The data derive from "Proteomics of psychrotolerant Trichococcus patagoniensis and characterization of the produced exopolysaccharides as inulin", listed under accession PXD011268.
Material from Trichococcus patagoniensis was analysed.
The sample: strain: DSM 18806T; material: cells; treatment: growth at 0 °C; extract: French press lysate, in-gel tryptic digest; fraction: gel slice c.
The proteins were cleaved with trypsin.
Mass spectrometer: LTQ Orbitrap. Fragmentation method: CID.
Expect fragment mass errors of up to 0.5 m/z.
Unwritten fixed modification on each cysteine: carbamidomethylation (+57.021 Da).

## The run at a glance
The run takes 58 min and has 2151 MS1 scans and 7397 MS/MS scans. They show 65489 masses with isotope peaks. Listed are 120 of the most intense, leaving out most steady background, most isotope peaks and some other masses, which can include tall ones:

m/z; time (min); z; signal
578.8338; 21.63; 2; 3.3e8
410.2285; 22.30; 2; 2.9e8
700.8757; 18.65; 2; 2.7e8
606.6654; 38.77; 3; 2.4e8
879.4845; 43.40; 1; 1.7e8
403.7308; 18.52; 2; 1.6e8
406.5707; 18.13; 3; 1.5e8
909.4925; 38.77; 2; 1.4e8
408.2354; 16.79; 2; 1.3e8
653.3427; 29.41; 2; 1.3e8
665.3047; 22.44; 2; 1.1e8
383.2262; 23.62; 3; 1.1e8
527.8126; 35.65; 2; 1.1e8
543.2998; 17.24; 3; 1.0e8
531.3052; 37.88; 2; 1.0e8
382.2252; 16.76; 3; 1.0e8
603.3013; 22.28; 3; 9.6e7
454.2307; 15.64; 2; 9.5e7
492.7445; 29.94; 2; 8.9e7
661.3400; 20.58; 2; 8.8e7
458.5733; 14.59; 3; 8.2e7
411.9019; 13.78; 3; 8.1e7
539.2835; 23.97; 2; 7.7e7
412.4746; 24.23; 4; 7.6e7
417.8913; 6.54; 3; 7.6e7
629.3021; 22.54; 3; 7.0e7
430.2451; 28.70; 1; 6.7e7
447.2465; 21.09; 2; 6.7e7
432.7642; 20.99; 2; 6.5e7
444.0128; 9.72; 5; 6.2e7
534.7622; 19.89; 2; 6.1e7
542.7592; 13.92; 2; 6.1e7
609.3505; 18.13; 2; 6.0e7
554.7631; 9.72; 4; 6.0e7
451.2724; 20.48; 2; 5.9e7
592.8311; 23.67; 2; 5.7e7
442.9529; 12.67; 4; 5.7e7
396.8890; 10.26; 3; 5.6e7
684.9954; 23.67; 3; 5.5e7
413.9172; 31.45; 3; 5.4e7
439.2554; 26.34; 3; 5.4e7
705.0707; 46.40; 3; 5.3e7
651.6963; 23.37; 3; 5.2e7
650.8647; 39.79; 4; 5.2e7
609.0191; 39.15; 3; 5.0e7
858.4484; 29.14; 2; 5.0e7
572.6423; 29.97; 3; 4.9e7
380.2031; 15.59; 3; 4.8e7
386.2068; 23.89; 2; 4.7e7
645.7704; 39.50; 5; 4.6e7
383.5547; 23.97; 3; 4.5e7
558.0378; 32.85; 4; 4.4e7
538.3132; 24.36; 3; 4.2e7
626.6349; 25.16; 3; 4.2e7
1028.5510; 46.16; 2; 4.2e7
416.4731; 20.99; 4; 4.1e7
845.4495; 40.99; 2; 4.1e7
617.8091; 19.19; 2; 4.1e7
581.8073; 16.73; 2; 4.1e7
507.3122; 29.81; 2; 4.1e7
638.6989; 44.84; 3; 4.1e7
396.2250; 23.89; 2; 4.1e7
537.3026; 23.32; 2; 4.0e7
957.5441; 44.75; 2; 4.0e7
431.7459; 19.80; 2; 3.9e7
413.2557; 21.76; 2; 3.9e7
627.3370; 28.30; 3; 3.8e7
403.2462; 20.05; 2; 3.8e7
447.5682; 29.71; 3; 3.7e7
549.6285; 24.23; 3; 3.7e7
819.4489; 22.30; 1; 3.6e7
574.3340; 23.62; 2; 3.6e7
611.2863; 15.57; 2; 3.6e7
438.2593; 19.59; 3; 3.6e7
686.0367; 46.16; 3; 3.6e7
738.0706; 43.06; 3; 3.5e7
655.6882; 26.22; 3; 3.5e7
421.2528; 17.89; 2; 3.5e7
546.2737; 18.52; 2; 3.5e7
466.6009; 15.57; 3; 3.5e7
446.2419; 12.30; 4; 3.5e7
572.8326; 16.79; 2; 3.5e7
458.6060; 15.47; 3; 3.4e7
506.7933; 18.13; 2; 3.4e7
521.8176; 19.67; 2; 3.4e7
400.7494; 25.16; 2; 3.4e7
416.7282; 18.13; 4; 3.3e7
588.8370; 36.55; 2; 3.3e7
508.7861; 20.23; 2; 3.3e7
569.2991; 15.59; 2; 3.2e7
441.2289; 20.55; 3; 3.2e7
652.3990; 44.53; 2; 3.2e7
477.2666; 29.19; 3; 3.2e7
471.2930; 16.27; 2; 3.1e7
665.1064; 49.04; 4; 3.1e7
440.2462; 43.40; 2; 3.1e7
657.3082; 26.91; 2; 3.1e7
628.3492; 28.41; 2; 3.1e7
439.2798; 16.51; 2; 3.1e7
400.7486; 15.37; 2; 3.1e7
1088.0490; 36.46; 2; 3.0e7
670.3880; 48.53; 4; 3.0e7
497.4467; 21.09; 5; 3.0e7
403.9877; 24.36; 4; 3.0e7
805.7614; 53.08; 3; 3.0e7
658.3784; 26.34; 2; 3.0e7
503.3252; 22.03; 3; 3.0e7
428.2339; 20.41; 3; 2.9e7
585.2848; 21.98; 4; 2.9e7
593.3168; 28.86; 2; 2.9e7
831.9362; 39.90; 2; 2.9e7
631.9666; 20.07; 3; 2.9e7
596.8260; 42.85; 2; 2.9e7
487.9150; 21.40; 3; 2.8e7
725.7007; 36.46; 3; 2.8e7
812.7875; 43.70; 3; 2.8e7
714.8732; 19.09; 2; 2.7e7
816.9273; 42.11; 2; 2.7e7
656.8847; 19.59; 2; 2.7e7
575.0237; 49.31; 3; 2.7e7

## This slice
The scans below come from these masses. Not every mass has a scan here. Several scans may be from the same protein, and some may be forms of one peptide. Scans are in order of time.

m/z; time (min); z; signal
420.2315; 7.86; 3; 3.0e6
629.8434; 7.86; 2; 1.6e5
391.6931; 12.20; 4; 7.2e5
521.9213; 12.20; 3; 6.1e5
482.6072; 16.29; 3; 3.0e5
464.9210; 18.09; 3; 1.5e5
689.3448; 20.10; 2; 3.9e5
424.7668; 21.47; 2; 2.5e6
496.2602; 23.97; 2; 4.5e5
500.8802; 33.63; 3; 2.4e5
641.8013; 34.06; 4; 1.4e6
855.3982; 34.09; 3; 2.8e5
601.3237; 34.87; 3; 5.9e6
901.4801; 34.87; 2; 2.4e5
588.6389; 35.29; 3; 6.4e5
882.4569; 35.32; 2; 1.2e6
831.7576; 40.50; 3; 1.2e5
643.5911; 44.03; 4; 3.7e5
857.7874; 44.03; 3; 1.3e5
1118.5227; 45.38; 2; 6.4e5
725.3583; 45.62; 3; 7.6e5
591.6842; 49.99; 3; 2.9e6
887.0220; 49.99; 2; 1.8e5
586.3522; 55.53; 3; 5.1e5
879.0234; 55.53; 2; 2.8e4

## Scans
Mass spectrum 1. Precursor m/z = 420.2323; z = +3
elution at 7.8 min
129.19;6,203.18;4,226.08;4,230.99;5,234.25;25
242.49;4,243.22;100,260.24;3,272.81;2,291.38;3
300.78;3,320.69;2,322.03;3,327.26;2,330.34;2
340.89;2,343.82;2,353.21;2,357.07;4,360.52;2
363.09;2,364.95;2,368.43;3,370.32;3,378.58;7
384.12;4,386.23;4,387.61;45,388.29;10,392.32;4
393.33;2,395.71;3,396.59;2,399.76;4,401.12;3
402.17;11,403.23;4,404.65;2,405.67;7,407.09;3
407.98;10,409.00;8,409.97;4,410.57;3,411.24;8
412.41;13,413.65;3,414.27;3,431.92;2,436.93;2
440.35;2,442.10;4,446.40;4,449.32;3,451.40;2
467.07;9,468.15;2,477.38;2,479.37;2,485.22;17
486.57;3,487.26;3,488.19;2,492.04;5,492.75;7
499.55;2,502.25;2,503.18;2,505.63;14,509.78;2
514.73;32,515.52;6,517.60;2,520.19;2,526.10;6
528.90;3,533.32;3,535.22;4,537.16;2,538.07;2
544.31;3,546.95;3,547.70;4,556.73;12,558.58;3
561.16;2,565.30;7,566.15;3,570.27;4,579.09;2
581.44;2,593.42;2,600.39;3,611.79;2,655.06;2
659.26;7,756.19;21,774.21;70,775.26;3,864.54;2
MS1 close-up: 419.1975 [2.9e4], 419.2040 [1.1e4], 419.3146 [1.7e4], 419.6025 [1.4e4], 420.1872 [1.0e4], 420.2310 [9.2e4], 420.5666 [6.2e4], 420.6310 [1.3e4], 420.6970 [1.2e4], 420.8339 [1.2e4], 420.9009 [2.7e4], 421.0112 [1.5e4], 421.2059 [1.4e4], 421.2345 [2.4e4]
Putative peptide: TEHYKDPKLK [near certain]
From: Ribose-phosphate pyrophosphokinase (prs, A0A2T5IPA8)
Peak identities:
| m/z | ion |
|---|---|
| 388.29 | y3 |
| 485.22 | y4 |
| 243.22 | y4++ |
| 514.73 | y8++ |
| 230.99 | b2 |
| 659.26 | b5 |
| 774.21 | b6 |
| 387.61 | b6++ |
| 556.73 | b9++ |
| 505.63 | y8-H2O++ |
| 756.19 | b6-H2O |
| 775.26 | b6 isotope |

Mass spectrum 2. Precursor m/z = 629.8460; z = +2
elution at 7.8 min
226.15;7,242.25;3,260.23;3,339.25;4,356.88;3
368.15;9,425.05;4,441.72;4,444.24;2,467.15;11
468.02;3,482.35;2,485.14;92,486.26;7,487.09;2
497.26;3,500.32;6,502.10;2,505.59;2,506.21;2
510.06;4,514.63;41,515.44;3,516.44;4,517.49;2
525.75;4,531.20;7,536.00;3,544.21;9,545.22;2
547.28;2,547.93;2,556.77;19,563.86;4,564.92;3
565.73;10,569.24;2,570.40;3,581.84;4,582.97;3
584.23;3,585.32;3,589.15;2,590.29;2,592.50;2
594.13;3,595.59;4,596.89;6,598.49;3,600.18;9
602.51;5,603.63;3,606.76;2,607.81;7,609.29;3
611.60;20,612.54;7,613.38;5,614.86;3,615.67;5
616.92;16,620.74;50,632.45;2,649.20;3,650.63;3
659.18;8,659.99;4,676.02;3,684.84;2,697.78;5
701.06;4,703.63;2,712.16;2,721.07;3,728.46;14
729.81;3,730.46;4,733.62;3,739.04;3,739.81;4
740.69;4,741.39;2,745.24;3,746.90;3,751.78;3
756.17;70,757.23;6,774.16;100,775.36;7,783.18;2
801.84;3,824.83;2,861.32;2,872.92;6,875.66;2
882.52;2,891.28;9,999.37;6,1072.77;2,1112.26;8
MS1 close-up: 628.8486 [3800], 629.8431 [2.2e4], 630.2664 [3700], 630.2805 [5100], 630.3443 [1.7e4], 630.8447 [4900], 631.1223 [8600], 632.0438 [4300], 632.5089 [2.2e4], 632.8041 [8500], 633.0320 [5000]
Same neutral mass as scan 1, at another charge and at about the same time. The peaks in common include that scan's b5, b6, b9++, y4 and y8++.
Putative peptide: TEHYKDPKLK [near certain]
From: Ribose-phosphate pyrophosphokinase (prs, A0A2T5IPA8)
Peak identities:
| m/z | ion |
|---|---|
| 485.14 | y4 |
| 600.18 | y5 |
| 728.46 | y6 |
| 891.28 | y7 |
| 514.63 | y8++ |
| 368.15 | b3 |
| 531.20 | b4 |
| 659.18 | b5 |
| 774.16 | b6 |
| 999.37 | b8 |
| 1112.26 | b9 |
| 556.77 | b9++ |
| 467.15 | y4-H2O |
| 756.17 | b6-H2O |
| 620.74 | precursor-H2O++ |
| 468.02 | y4-H2O isotope |
| 486.26 | y4 isotope |
| 659.99 | b5 isotope |

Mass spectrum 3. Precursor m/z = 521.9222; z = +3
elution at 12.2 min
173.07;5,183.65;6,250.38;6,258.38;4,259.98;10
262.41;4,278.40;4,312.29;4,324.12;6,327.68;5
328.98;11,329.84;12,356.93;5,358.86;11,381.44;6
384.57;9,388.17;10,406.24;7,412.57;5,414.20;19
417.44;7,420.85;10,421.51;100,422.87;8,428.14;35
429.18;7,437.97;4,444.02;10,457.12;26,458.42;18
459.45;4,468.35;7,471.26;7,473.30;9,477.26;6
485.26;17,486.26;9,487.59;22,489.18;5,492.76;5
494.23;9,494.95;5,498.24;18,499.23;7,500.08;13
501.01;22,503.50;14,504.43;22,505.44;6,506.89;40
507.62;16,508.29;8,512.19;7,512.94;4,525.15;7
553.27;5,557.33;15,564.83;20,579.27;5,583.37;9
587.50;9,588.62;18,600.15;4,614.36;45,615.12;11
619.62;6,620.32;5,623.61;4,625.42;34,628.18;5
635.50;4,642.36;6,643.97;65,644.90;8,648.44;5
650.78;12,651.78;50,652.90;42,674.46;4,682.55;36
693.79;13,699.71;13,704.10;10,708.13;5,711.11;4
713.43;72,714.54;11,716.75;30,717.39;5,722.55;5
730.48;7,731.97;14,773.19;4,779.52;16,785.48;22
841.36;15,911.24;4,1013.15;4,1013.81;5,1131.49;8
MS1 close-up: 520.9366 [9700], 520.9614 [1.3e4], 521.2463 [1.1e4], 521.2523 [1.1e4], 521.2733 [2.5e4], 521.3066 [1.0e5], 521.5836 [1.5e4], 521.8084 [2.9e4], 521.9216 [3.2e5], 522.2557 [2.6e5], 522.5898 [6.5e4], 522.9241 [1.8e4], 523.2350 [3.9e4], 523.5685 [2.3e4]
Putative peptide: MKQYPHQFSGGQR [near certain]
From: Oligopeptide transport system ATP-binding protein (C8U37_10837, A0A2T5IKZ8)
Peak identities:
| m/z | ion |
|---|---|
| 417.44 | y4 |
| 504.43 | y5 |
| 779.52 | y7 |
| 507.62 | y9++ |
| 388.17 | b3 |
| 648.44 | b5 |
| 785.48 | b6 |
| 421.51 | b11+++ |
| 643.97 | y11-H2O++ |
| 505.44 | y5 isotope |

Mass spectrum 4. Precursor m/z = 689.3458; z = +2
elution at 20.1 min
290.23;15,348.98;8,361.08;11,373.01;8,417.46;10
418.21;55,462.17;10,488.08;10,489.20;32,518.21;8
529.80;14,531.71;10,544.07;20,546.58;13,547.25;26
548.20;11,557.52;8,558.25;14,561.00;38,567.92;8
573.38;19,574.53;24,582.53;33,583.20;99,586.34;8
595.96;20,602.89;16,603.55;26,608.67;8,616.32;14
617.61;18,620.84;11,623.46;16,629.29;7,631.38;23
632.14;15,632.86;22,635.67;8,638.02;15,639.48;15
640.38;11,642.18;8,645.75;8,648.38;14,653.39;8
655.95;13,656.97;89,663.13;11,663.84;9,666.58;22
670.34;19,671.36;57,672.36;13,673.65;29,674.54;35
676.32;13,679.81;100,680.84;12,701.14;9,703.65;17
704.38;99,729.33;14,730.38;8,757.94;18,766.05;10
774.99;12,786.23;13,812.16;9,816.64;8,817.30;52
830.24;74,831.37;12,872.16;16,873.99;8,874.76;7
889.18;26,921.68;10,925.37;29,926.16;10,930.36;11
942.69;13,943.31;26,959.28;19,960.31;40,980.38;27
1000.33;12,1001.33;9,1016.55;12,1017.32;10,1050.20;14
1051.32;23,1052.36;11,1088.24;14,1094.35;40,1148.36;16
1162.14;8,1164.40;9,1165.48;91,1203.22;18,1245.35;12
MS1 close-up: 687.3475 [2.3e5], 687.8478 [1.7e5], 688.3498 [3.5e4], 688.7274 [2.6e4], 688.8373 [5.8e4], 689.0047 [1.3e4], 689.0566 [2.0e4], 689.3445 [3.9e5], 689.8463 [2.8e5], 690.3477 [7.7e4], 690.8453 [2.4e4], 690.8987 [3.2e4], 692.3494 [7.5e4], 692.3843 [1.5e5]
Putative peptide: LVANM(diox)ITNAGADR [very likely]
From: Ribose-phosphate pyrophosphokinase (prs, A0A2T5IPA8)
Peak identities:
| m/z | ion |
|---|---|
| 290.23 | y2 |
| 361.08 | y3 |
| 418.21 | y4 |
| 489.20 | y5 |
| 704.38 | y7 |
| 817.30 | y8 |
| 980.38 | y9 |
| 1094.35 | y10 |
| 1165.48 | y11 |
| 583.20 | y11++ |
| 632.86 | y12++ |
| 561.00 | b5 |
| 674.54 | b6 |
| 960.31 | b9 |
| 544.07 | b5-NH3 |
| 943.31 | b9-NH3 |
| 1000.33 | b10-NH3 |
| 1001.33 | b10-NH3 isotope |

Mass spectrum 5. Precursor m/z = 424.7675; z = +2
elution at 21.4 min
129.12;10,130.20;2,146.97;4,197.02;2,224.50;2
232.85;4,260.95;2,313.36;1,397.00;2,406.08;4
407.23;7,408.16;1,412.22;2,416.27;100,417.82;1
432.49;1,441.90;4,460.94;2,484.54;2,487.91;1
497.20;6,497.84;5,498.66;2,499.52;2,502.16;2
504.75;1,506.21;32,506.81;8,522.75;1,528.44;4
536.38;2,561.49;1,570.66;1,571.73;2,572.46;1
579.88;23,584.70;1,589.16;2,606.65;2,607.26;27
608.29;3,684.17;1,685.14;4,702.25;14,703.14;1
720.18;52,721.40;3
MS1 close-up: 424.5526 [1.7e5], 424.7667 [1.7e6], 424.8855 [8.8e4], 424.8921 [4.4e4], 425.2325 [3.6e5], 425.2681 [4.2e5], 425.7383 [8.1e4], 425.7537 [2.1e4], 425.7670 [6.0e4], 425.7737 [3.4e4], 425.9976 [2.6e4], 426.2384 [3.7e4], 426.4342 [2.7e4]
Putative peptide: KLAEFIK [near certain]
From: Ribose-phosphate pyrophosphokinase (prs, A0A2T5IPA8)
Peak identities:
| m/z | ion |
|---|---|
| 146.97 | y1 |
| 407.23 | y3 |
| 536.38 | y4 |
| 607.26 | y5 |
| 720.18 | y6 |
| 702.25 | b6 |
| 129.12 | y1-H2O |
| 685.14 | b6-NH3 |
| 408.16 | y3 isotope |
| 608.29 | y5 isotope |
| 703.14 | b6 isotope |

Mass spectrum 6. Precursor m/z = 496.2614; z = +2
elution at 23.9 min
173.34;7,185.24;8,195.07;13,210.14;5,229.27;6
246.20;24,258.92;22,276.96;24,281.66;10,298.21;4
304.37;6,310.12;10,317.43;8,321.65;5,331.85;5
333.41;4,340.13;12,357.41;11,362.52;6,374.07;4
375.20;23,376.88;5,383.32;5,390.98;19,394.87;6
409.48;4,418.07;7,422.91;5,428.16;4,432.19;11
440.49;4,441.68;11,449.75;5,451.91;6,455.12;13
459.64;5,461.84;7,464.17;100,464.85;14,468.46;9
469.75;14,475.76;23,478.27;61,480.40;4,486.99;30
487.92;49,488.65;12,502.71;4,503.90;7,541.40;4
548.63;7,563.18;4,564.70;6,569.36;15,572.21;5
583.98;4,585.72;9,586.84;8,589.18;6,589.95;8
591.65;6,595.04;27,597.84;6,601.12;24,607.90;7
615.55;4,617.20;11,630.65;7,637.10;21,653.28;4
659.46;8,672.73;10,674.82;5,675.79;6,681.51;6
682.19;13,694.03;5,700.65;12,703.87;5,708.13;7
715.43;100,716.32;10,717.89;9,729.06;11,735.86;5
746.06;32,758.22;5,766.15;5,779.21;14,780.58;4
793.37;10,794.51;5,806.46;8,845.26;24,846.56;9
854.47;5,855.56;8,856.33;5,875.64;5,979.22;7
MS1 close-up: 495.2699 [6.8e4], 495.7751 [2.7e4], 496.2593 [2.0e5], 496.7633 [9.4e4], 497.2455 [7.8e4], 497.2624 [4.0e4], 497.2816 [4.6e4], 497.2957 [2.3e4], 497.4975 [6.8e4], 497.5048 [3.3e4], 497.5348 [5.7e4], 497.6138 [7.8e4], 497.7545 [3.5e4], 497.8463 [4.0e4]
Putative peptide: M(ox)ENILEVK [near certain]
From: Oligopeptide transport system ATP-binding protein (C8U37_10837, A0A2T5IKZ8)
Peak identities:
| m/z | ion |
|---|---|
| 246.20 | y2 |
| 375.20 | y3 |
| 601.12 | y5 |
| 715.43 | y6 |
| 276.96 | b2 |
| 390.98 | b3 |
| 617.20 | b5 |
| 746.06 | b6 |
| 845.26 | b7 |
| 258.92 | b2-H2O |
| 374.07 | b3-NH3 |
| 716.32 | y6 isotope |

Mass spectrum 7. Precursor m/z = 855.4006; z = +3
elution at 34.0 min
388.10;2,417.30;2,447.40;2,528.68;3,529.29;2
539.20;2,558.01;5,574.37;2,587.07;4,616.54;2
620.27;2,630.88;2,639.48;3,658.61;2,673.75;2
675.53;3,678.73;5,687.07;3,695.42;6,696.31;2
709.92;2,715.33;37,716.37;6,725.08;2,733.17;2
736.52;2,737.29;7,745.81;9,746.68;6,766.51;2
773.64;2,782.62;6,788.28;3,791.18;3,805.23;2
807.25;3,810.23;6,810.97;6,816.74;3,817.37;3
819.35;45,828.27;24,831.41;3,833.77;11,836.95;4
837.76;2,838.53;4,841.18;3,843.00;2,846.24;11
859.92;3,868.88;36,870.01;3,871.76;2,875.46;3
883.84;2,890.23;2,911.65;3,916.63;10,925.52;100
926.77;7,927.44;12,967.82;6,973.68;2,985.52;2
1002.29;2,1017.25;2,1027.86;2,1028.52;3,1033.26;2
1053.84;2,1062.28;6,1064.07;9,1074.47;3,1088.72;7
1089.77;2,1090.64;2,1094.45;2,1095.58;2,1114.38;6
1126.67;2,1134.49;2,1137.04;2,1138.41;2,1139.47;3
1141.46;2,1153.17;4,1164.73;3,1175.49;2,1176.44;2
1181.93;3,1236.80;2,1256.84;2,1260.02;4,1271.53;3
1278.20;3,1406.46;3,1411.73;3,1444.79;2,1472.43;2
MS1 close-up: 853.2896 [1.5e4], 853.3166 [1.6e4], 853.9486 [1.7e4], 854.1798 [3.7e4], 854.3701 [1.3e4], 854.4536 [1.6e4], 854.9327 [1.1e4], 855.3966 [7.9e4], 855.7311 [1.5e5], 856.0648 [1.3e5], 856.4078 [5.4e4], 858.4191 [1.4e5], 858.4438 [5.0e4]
Putative peptide: GAAKHEADMEGYETFVIPDDVGGR [very likely]
From: Glucose-6-phosphate isomerase (pgi, A0A2T5IJ61)
Peak identities:
| m/z | ion |
|---|---|
| 388.10 | y4 |
| 715.33 | y7 |
| 828.27 | y8 |
| 927.44 | y9 |
| 1074.47 | y10 |
| 1175.49 | y11 |
| 630.88 | b12++ |
| 695.42 | b13++ |
| 745.81 | b14++ |
| 819.35 | b15++ |
| 868.88 | b16++ |
| 925.52 | b17++ |
| 916.63 | b17-H2O++ |
| 716.37 | y7 isotope |
| 1176.44 | y11 isotope |

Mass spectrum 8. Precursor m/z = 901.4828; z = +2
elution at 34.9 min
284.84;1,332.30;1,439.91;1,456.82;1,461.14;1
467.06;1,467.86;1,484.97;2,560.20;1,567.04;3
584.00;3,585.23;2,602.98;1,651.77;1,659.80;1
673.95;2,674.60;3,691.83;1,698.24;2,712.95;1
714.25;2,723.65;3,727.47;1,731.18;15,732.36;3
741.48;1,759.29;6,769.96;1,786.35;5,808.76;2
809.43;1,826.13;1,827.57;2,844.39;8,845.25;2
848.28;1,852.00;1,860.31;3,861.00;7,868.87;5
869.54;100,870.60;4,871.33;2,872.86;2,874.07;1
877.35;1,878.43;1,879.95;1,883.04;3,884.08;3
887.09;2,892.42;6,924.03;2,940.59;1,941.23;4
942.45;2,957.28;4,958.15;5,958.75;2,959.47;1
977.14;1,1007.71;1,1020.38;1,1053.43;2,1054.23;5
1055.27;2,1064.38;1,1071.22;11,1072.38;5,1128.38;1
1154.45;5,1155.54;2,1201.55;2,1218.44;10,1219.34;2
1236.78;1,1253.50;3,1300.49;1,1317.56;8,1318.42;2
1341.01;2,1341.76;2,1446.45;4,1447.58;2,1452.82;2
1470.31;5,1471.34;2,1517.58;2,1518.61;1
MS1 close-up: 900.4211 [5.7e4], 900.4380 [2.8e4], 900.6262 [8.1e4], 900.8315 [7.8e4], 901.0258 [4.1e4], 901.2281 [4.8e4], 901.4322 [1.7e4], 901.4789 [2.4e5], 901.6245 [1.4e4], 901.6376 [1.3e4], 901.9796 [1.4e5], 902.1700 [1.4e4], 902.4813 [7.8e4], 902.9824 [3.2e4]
Putative peptide: ANVAEVM(ox)NIIGNVEGKK [near certain]
From: Ribose-phosphate pyrophosphokinase (prs, A0A2T5IPA8)
Peak identities:
| m/z | ion |
|---|---|
| 673.95 | y6 |
| 844.39 | y8 |
| 957.28 | y9 |
| 1218.44 | y11 |
| 1317.56 | y12 |
| 1446.45 | y13 |
| 723.65 | y13++ |
| 759.29 | y14++ |
| 808.76 | y15++ |
| 584.00 | b6 |
| 958.15 | b9 |
| 1470.31 | b14 |
| 567.04 | b6-NH3 |
| 941.23 | b9-NH3 |
| 731.18 | y7 or b7 |
| 1071.22 | b10 or y10 |
| 892.42 | precursor-H2O++ |
| 1219.34 | y11 isotope |
| 1318.42 | y12 isotope |
| 1447.58 | y13 isotope |
| 1471.34 | b14 isotope |

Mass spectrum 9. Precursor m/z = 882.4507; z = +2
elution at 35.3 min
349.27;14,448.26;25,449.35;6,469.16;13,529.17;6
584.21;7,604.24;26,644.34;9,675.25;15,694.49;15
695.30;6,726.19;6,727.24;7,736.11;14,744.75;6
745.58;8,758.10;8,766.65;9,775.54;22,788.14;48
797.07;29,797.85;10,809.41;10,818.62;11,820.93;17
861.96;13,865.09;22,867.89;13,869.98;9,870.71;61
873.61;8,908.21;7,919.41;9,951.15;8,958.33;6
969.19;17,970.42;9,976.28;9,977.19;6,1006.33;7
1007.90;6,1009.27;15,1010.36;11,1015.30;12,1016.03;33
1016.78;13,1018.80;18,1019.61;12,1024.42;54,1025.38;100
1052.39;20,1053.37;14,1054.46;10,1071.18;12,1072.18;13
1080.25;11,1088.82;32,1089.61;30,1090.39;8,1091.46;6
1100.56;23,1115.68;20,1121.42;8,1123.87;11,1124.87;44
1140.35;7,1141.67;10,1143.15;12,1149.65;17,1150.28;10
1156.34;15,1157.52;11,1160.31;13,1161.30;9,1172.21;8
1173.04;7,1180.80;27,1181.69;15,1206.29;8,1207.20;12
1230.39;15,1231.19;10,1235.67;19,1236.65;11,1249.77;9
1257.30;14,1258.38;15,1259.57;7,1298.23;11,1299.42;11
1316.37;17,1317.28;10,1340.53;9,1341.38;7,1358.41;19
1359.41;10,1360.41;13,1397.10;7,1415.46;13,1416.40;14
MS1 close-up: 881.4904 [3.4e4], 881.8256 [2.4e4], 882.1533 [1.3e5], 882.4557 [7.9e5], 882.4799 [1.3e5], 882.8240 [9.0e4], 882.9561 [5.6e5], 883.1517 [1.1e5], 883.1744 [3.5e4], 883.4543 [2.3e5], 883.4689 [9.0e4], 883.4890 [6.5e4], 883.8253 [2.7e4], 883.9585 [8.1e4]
Putative peptide: TLTNVNDSMLAGVVSSR [near certain]
From: L-cystine uptake protein TcyP (C8U37_104119, A0A2T5INS3)
Peak identities:
| m/z | ion |
|---|---|
| 349.27 | y3 |
| 448.26 | y4 |
| 604.24 | y6 |
| 675.25 | y7 |
| 788.14 | y8 |
| 919.41 | y9 |
| 1006.33 | y10 |
| 1121.42 | y11 |
| 1235.67 | y12 |
| 775.54 | y15++ |
| 758.10 | b7 |
| 976.28 | b9 |
| 958.33 | b9-H2O |
| 873.61 | precursor-H2O++ |
| 449.35 | y4 isotope |
| 977.19 | b9 isotope |
| 1236.65 | y12 isotope |

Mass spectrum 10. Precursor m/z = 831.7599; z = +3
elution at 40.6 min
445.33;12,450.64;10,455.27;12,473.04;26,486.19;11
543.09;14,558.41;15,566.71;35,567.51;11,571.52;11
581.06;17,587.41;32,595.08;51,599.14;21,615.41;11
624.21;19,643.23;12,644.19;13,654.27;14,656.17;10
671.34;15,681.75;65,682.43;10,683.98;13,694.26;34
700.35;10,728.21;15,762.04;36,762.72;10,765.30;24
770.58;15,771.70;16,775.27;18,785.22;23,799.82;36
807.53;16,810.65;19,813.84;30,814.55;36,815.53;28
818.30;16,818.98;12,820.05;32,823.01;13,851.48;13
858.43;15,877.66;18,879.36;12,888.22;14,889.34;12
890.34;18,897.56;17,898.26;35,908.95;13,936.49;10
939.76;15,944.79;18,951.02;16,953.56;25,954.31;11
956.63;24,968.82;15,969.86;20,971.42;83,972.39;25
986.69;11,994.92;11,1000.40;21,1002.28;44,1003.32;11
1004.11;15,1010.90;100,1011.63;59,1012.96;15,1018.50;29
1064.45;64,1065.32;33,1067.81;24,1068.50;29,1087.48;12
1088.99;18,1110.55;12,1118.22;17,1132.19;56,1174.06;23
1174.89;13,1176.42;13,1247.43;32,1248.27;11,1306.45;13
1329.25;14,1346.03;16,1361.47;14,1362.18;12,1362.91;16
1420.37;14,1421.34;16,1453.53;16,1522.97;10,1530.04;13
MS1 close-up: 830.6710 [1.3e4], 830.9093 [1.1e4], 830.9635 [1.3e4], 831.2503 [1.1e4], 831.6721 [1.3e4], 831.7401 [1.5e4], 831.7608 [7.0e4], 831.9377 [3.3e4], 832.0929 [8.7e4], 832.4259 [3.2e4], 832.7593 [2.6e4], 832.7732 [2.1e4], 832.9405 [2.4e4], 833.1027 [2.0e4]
Putative peptide: IRGSEIAMIFQDPM(ox)TSLNPTQK [near certain]
From: Oligopeptide transport system ATP-binding protein (C8U37_10837, A0A2T5IKZ8)
Peak identities:
| m/z | ion |
|---|---|
| 473.04 | y4 |
| 587.41 | y5 |
| 700.35 | y6 |
| 888.22 | y8 |
| 1132.19 | y10 |
| 566.71 | y10++ |
| 1247.43 | y11 |
| 762.04 | y13++ |
| 818.30 | y14++ |
| 543.09 | b5 |
| 656.17 | b6 |
| 858.43 | b8 |
| 971.42 | b9 |
| 486.19 | b9++ |
| 1361.47 | b12 |
| 681.75 | b12++ |
| 897.56 | b16++ |
| 1010.90 | b18++ |
| 1174.06 | b21++ |
| 624.21 | y11++ or b11++ |
| 954.31 | b9-NH3 or b17++ |
| 972.39 | b9 isotope |
| 1248.27 | y11 isotope |

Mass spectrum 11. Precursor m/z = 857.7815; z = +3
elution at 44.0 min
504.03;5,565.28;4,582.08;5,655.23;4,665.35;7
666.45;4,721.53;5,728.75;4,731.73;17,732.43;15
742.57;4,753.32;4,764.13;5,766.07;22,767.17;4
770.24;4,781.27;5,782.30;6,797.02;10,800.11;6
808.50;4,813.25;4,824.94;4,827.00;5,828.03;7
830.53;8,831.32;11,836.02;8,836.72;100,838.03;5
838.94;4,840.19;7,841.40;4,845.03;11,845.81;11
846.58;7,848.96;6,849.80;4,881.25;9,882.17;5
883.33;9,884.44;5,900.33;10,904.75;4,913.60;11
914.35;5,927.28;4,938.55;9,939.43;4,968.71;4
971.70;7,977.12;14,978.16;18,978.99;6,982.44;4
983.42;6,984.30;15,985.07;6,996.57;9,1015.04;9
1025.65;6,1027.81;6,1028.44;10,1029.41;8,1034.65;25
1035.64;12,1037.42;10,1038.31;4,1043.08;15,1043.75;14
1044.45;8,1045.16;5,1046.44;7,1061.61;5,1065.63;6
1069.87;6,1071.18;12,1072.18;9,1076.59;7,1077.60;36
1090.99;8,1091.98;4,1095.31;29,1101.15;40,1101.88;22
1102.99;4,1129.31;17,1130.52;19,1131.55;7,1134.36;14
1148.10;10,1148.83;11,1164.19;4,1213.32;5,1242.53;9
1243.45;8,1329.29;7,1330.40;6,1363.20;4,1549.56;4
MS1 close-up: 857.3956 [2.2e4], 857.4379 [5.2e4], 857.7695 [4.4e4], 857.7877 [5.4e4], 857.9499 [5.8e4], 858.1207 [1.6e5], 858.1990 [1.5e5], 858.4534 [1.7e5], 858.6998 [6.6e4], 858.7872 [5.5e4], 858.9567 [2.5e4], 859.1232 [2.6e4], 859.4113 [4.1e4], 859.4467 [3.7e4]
Putative peptide: M(ox)ENILEVKDLQITFDTYAGKVK [near certain]
From: Oligopeptide transport system ATP-binding protein (C8U37_10837, A0A2T5IKZ8)
Peak identities:
| m/z | ion |
|---|---|
| 766.07 | y7 |
| 881.25 | y8 |
| 1028.44 | y9 |
| 1129.31 | y10 |
| 1242.53 | y11 |
| 913.60 | y16++ |
| 978.16 | y17++ |
| 1034.65 | y18++ |
| 1148.10 | y20++ |
| 504.03 | b4 |
| 845.03 | b7 |
| 1329.29 | b11 |
| 836.72 | b14-H2O++ |
| 1071.18 | b18++ or b9-NH3 |
| 767.17 | y7 isotope |
| 882.17 | y8 isotope |
| 1029.41 | y9 isotope |
| 1243.45 | y11 isotope |
| 1330.40 | b11 isotope |

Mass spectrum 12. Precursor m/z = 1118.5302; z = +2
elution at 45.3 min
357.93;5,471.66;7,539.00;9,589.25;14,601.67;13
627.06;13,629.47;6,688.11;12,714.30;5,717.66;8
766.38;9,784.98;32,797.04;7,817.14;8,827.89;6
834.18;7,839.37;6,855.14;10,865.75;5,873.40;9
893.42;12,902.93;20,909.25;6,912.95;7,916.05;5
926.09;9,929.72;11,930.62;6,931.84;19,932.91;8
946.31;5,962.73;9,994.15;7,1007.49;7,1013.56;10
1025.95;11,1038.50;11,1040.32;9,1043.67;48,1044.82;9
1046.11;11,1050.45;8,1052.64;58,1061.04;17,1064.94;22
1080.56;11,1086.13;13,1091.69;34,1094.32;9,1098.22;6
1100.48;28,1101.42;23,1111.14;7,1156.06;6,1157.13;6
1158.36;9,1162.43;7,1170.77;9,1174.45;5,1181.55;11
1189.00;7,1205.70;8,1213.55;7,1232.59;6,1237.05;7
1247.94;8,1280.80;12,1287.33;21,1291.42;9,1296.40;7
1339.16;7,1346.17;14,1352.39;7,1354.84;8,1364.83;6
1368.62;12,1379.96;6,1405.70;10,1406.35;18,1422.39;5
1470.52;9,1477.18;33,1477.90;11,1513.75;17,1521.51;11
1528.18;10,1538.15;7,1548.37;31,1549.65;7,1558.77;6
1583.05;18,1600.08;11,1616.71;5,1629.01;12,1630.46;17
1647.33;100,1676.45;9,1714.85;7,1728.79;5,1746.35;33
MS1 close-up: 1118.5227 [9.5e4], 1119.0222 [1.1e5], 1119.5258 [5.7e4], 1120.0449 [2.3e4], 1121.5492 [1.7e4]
Putative peptide: NIGEFDSSVLNDDAAVVDGDAI [very likely]
From: L-cystine uptake protein TcyP (C8U37_104119, A0A2T5INS3)
Peak identities:
| m/z | ion |
|---|---|
| 589.25 | y6 |
| 688.11 | y7 |
| 1287.33 | y13 |
| 1291.42 | b12 |
| 1406.35 | b13 |
| 1477.18 | b14 |
| 1548.37 | b15 |
| 1647.33 | b16 |
| 1746.35 | b17 |
| 357.93 | y4-NH3 |
| 1158.36 | b11-H2O |
| 1630.46 | b16-NH3 |

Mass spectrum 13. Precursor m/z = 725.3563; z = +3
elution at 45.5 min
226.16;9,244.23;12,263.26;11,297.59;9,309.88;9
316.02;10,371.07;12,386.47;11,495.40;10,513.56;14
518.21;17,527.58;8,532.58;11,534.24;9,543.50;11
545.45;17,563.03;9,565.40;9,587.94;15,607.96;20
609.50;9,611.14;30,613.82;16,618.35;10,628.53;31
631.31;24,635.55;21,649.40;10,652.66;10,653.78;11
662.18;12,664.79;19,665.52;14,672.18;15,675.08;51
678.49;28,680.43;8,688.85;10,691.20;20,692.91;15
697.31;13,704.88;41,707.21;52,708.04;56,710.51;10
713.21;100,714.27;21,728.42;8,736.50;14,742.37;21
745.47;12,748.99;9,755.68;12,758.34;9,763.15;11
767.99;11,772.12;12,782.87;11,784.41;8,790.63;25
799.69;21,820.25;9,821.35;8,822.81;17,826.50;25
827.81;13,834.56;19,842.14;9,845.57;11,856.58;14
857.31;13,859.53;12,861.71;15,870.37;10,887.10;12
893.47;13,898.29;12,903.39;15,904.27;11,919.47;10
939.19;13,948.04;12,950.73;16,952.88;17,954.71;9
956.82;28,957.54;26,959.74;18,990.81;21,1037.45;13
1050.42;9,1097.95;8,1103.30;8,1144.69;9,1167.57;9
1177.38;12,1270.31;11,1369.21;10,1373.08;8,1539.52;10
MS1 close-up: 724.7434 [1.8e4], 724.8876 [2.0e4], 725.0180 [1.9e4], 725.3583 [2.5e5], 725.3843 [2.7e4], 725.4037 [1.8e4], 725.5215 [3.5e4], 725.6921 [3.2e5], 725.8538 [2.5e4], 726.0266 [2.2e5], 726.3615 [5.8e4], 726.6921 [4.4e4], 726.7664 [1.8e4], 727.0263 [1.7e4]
Putative peptide: AAIDFLNNTFYNVQTTADR [near certain]
From: Glucose-6-phosphate isomerase (pgi, A0A2T5IJ61)
Peak identities:
| m/z | ion |
|---|---|
| 691.20 | y6 |
| 534.24 | y9++ |
| 607.96 | y10++ |
| 371.07 | b4 |
| 518.21 | b5 |
| 631.31 | b6 |
| 745.47 | b7 |
| 859.53 | b8 |
| 692.91 | b12++ |
| 742.37 | b13++ |
| 728.42 | b7-NH3 |

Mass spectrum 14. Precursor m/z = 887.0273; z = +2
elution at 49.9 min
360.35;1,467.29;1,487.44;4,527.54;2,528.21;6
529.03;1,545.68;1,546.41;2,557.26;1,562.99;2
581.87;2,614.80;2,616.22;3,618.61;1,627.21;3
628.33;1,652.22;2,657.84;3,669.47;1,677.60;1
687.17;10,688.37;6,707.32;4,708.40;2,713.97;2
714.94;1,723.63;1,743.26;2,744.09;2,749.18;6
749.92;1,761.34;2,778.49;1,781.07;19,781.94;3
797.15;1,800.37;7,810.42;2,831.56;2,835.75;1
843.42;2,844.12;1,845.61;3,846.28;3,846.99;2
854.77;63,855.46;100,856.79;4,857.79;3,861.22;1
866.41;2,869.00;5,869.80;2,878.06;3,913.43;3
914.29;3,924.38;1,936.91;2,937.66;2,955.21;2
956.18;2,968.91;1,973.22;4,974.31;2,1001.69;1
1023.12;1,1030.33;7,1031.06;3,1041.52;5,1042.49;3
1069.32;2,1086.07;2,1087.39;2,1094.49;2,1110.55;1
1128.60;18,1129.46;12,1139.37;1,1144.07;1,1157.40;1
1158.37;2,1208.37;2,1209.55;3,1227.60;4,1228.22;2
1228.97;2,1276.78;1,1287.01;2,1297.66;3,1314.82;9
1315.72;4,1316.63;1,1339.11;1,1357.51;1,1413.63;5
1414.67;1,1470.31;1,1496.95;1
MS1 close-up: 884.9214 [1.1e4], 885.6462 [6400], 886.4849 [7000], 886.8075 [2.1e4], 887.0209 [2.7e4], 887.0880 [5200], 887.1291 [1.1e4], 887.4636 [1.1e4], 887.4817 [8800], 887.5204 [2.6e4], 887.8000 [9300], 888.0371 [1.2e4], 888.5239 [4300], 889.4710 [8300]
Putative peptide: IVM(ox)VSVSQLIAEAIKR [near certain]
From: Ribose-phosphate pyrophosphokinase (prs, A0A2T5IPA8)
Peak identities:
| m/z | ion |
|---|---|
| 616.22 | y5 |
| 687.17 | y6 |
| 800.37 | y7 |
| 913.43 | y8 |
| 1041.52 | y9 |
| 1128.60 | y10 |
| 1227.60 | y11 |
| 1314.82 | y12 |
| 657.84 | y12++ |
| 1413.63 | y13 |
| 707.32 | y13++ |
| 781.07 | y14++ |
| 1209.55 | y11-H2O |
| 1297.66 | y12-NH3 |
| 528.21 | b5-H2O |
| 627.21 | b6-H2O |
| 843.42 | b8-NH3 |
| 878.06 | precursor-H2O++ |
| 529.03 | b5-H2O isotope |
| 628.33 | b6-H2O isotope |
| 1042.49 | y9 isotope |
| 1129.46 | y10 isotope |
| 1315.72 | y12 isotope |
| 1414.67 | y13 isotope |

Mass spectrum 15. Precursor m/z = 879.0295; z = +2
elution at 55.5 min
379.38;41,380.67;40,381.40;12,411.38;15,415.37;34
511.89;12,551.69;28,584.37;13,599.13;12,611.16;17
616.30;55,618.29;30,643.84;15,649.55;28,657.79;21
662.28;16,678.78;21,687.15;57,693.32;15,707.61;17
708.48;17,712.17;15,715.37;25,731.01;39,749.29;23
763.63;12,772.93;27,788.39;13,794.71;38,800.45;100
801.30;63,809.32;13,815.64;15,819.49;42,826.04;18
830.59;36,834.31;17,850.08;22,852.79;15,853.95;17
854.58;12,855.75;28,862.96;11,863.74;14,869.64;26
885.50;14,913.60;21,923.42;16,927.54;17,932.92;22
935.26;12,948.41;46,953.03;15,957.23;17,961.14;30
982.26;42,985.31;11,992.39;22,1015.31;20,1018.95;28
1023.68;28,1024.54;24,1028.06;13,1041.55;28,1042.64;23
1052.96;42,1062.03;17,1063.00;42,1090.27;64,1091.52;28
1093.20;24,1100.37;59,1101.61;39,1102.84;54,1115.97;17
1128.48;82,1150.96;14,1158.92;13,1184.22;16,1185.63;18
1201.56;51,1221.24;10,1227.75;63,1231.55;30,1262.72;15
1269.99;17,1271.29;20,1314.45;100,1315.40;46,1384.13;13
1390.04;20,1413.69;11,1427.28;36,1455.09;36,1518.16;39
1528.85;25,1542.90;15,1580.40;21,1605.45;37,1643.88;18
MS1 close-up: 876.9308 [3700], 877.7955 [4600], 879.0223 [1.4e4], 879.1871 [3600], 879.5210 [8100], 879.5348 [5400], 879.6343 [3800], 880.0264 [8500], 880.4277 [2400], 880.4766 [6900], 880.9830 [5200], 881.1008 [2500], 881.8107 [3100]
Compared with scan 14, the neutral mass is about 16.00 Da lighter. The peaks in common include that scan's y7, y8, y9, y10, y11, y12, y12++ and y13. Moved by the same mass, divided by the ion's charge: that scan's y14++ to 772.93.
Putative peptide: IVMVSVSQLIAEAIKR [near certain]
From: Ribose-phosphate pyrophosphokinase (prs, A0A2T5IPA8)
Peak identities:
| m/z | ion |
|---|---|
| 616.30 | y5 |
| 687.15 | y6 |
| 800.45 | y7 |
| 913.60 | y8 |
| 1041.55 | y9 |
| 1128.48 | y10 |
| 1227.75 | y11 |
| 1314.45 | y12 |
| 657.79 | y12++ |
| 1413.69 | y13 |
| 772.93 | y14++ |
| 1643.88 | y15 |
| 611.16 | b6-H2O |
| 801.30 | y7 isotope |
| 1042.64 | y9 isotope |
| 1315.40 | y12 isotope |

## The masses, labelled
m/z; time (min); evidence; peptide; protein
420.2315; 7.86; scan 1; TEHYKDPKLK; prs
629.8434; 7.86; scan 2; TEHYKDPKLK; prs
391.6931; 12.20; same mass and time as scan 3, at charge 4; MKQYPHQFSGGQR; Oligopeptide transport system ATP-binding protein (A0A2T5IKZ8)
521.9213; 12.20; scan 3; MKQYPHQFSGGQR; Oligopeptide transport system ATP-binding protein (A0A2T5IKZ8)
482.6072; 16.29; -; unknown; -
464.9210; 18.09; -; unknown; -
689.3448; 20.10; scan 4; LVANM(diox)ITNAGADR; prs
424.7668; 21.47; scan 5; KLAEFIK; prs
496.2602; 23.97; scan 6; M(ox)ENILEVK; Oligopeptide transport system ATP-binding protein (A0A2T5IKZ8)
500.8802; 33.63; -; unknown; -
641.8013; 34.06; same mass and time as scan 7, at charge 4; GAAKHEADMEGYETFVIPDDVGGR; pgi
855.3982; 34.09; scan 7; GAAKHEADMEGYETFVIPDDVGGR; pgi
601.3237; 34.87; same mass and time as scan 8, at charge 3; ANVAEVM(ox)NIIGNVEGKK; prs
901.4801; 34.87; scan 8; ANVAEVM(ox)NIIGNVEGKK; prs
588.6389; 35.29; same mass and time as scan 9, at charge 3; TLTNVNDSMLAGVVSSR; L-cystine uptake protein TcyP (A0A2T5INS3)
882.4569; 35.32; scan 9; TLTNVNDSMLAGVVSSR; L-cystine uptake protein TcyP (A0A2T5INS3)
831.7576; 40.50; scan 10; IRGSEIAMIFQDPM(ox)TSLNPTQK; Oligopeptide transport system ATP-binding protein (A0A2T5IKZ8)
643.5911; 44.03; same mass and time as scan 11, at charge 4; M(ox)ENILEVKDLQITFDTYAGKVK; Oligopeptide transport system ATP-binding protein (A0A2T5IKZ8)
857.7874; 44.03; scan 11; M(ox)ENILEVKDLQITFDTYAGKVK; Oligopeptide transport system ATP-binding protein (A0A2T5IKZ8)
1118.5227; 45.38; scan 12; NIGEFDSSVLNDDAAVVDGDAI; L-cystine uptake protein TcyP (A0A2T5INS3)
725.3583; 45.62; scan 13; AAIDFLNNTFYNVQTTADR; pgi
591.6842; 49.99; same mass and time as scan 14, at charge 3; IVM(ox)VSVSQLIAEAIKR; prs
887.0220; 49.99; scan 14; IVM(ox)VSVSQLIAEAIKR; prs
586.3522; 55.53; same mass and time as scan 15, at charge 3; IVMVSVSQLIAEAIKR; prs
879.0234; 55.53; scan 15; IVMVSVSQLIAEAIKR; prs

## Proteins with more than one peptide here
- Scans 1, 2, 4, 5, 8, 14 and 15: 5 peptides of Ribose-phosphate pyrophosphokinase (prs, A0A2T5IPA8). These scans cover residues 2-11, 117-129, 186-192, 205-221 and 292-307 of its 326 residues.
- Scans 3, 6, 10 and 11: 4 peptides of Oligopeptide transport system ATP-binding protein (C8U37_10837, A0A2T5IKZ8). These scans cover residues 1-22, 87-108 and 148-160 of its 381 residues.
- Scans 7 and 13: 2 peptides of Glucose-6-phosphate isomerase (pgi, A0A2T5IJ61). These scans cover residues 90-108 and 184-207 of its 448 residues.
- Scans 9 and 12: 2 peptides of L-cystine uptake protein TcyP (C8U37_104119, A0A2T5INS3). These scans cover residues 426-464 of its 464 residues.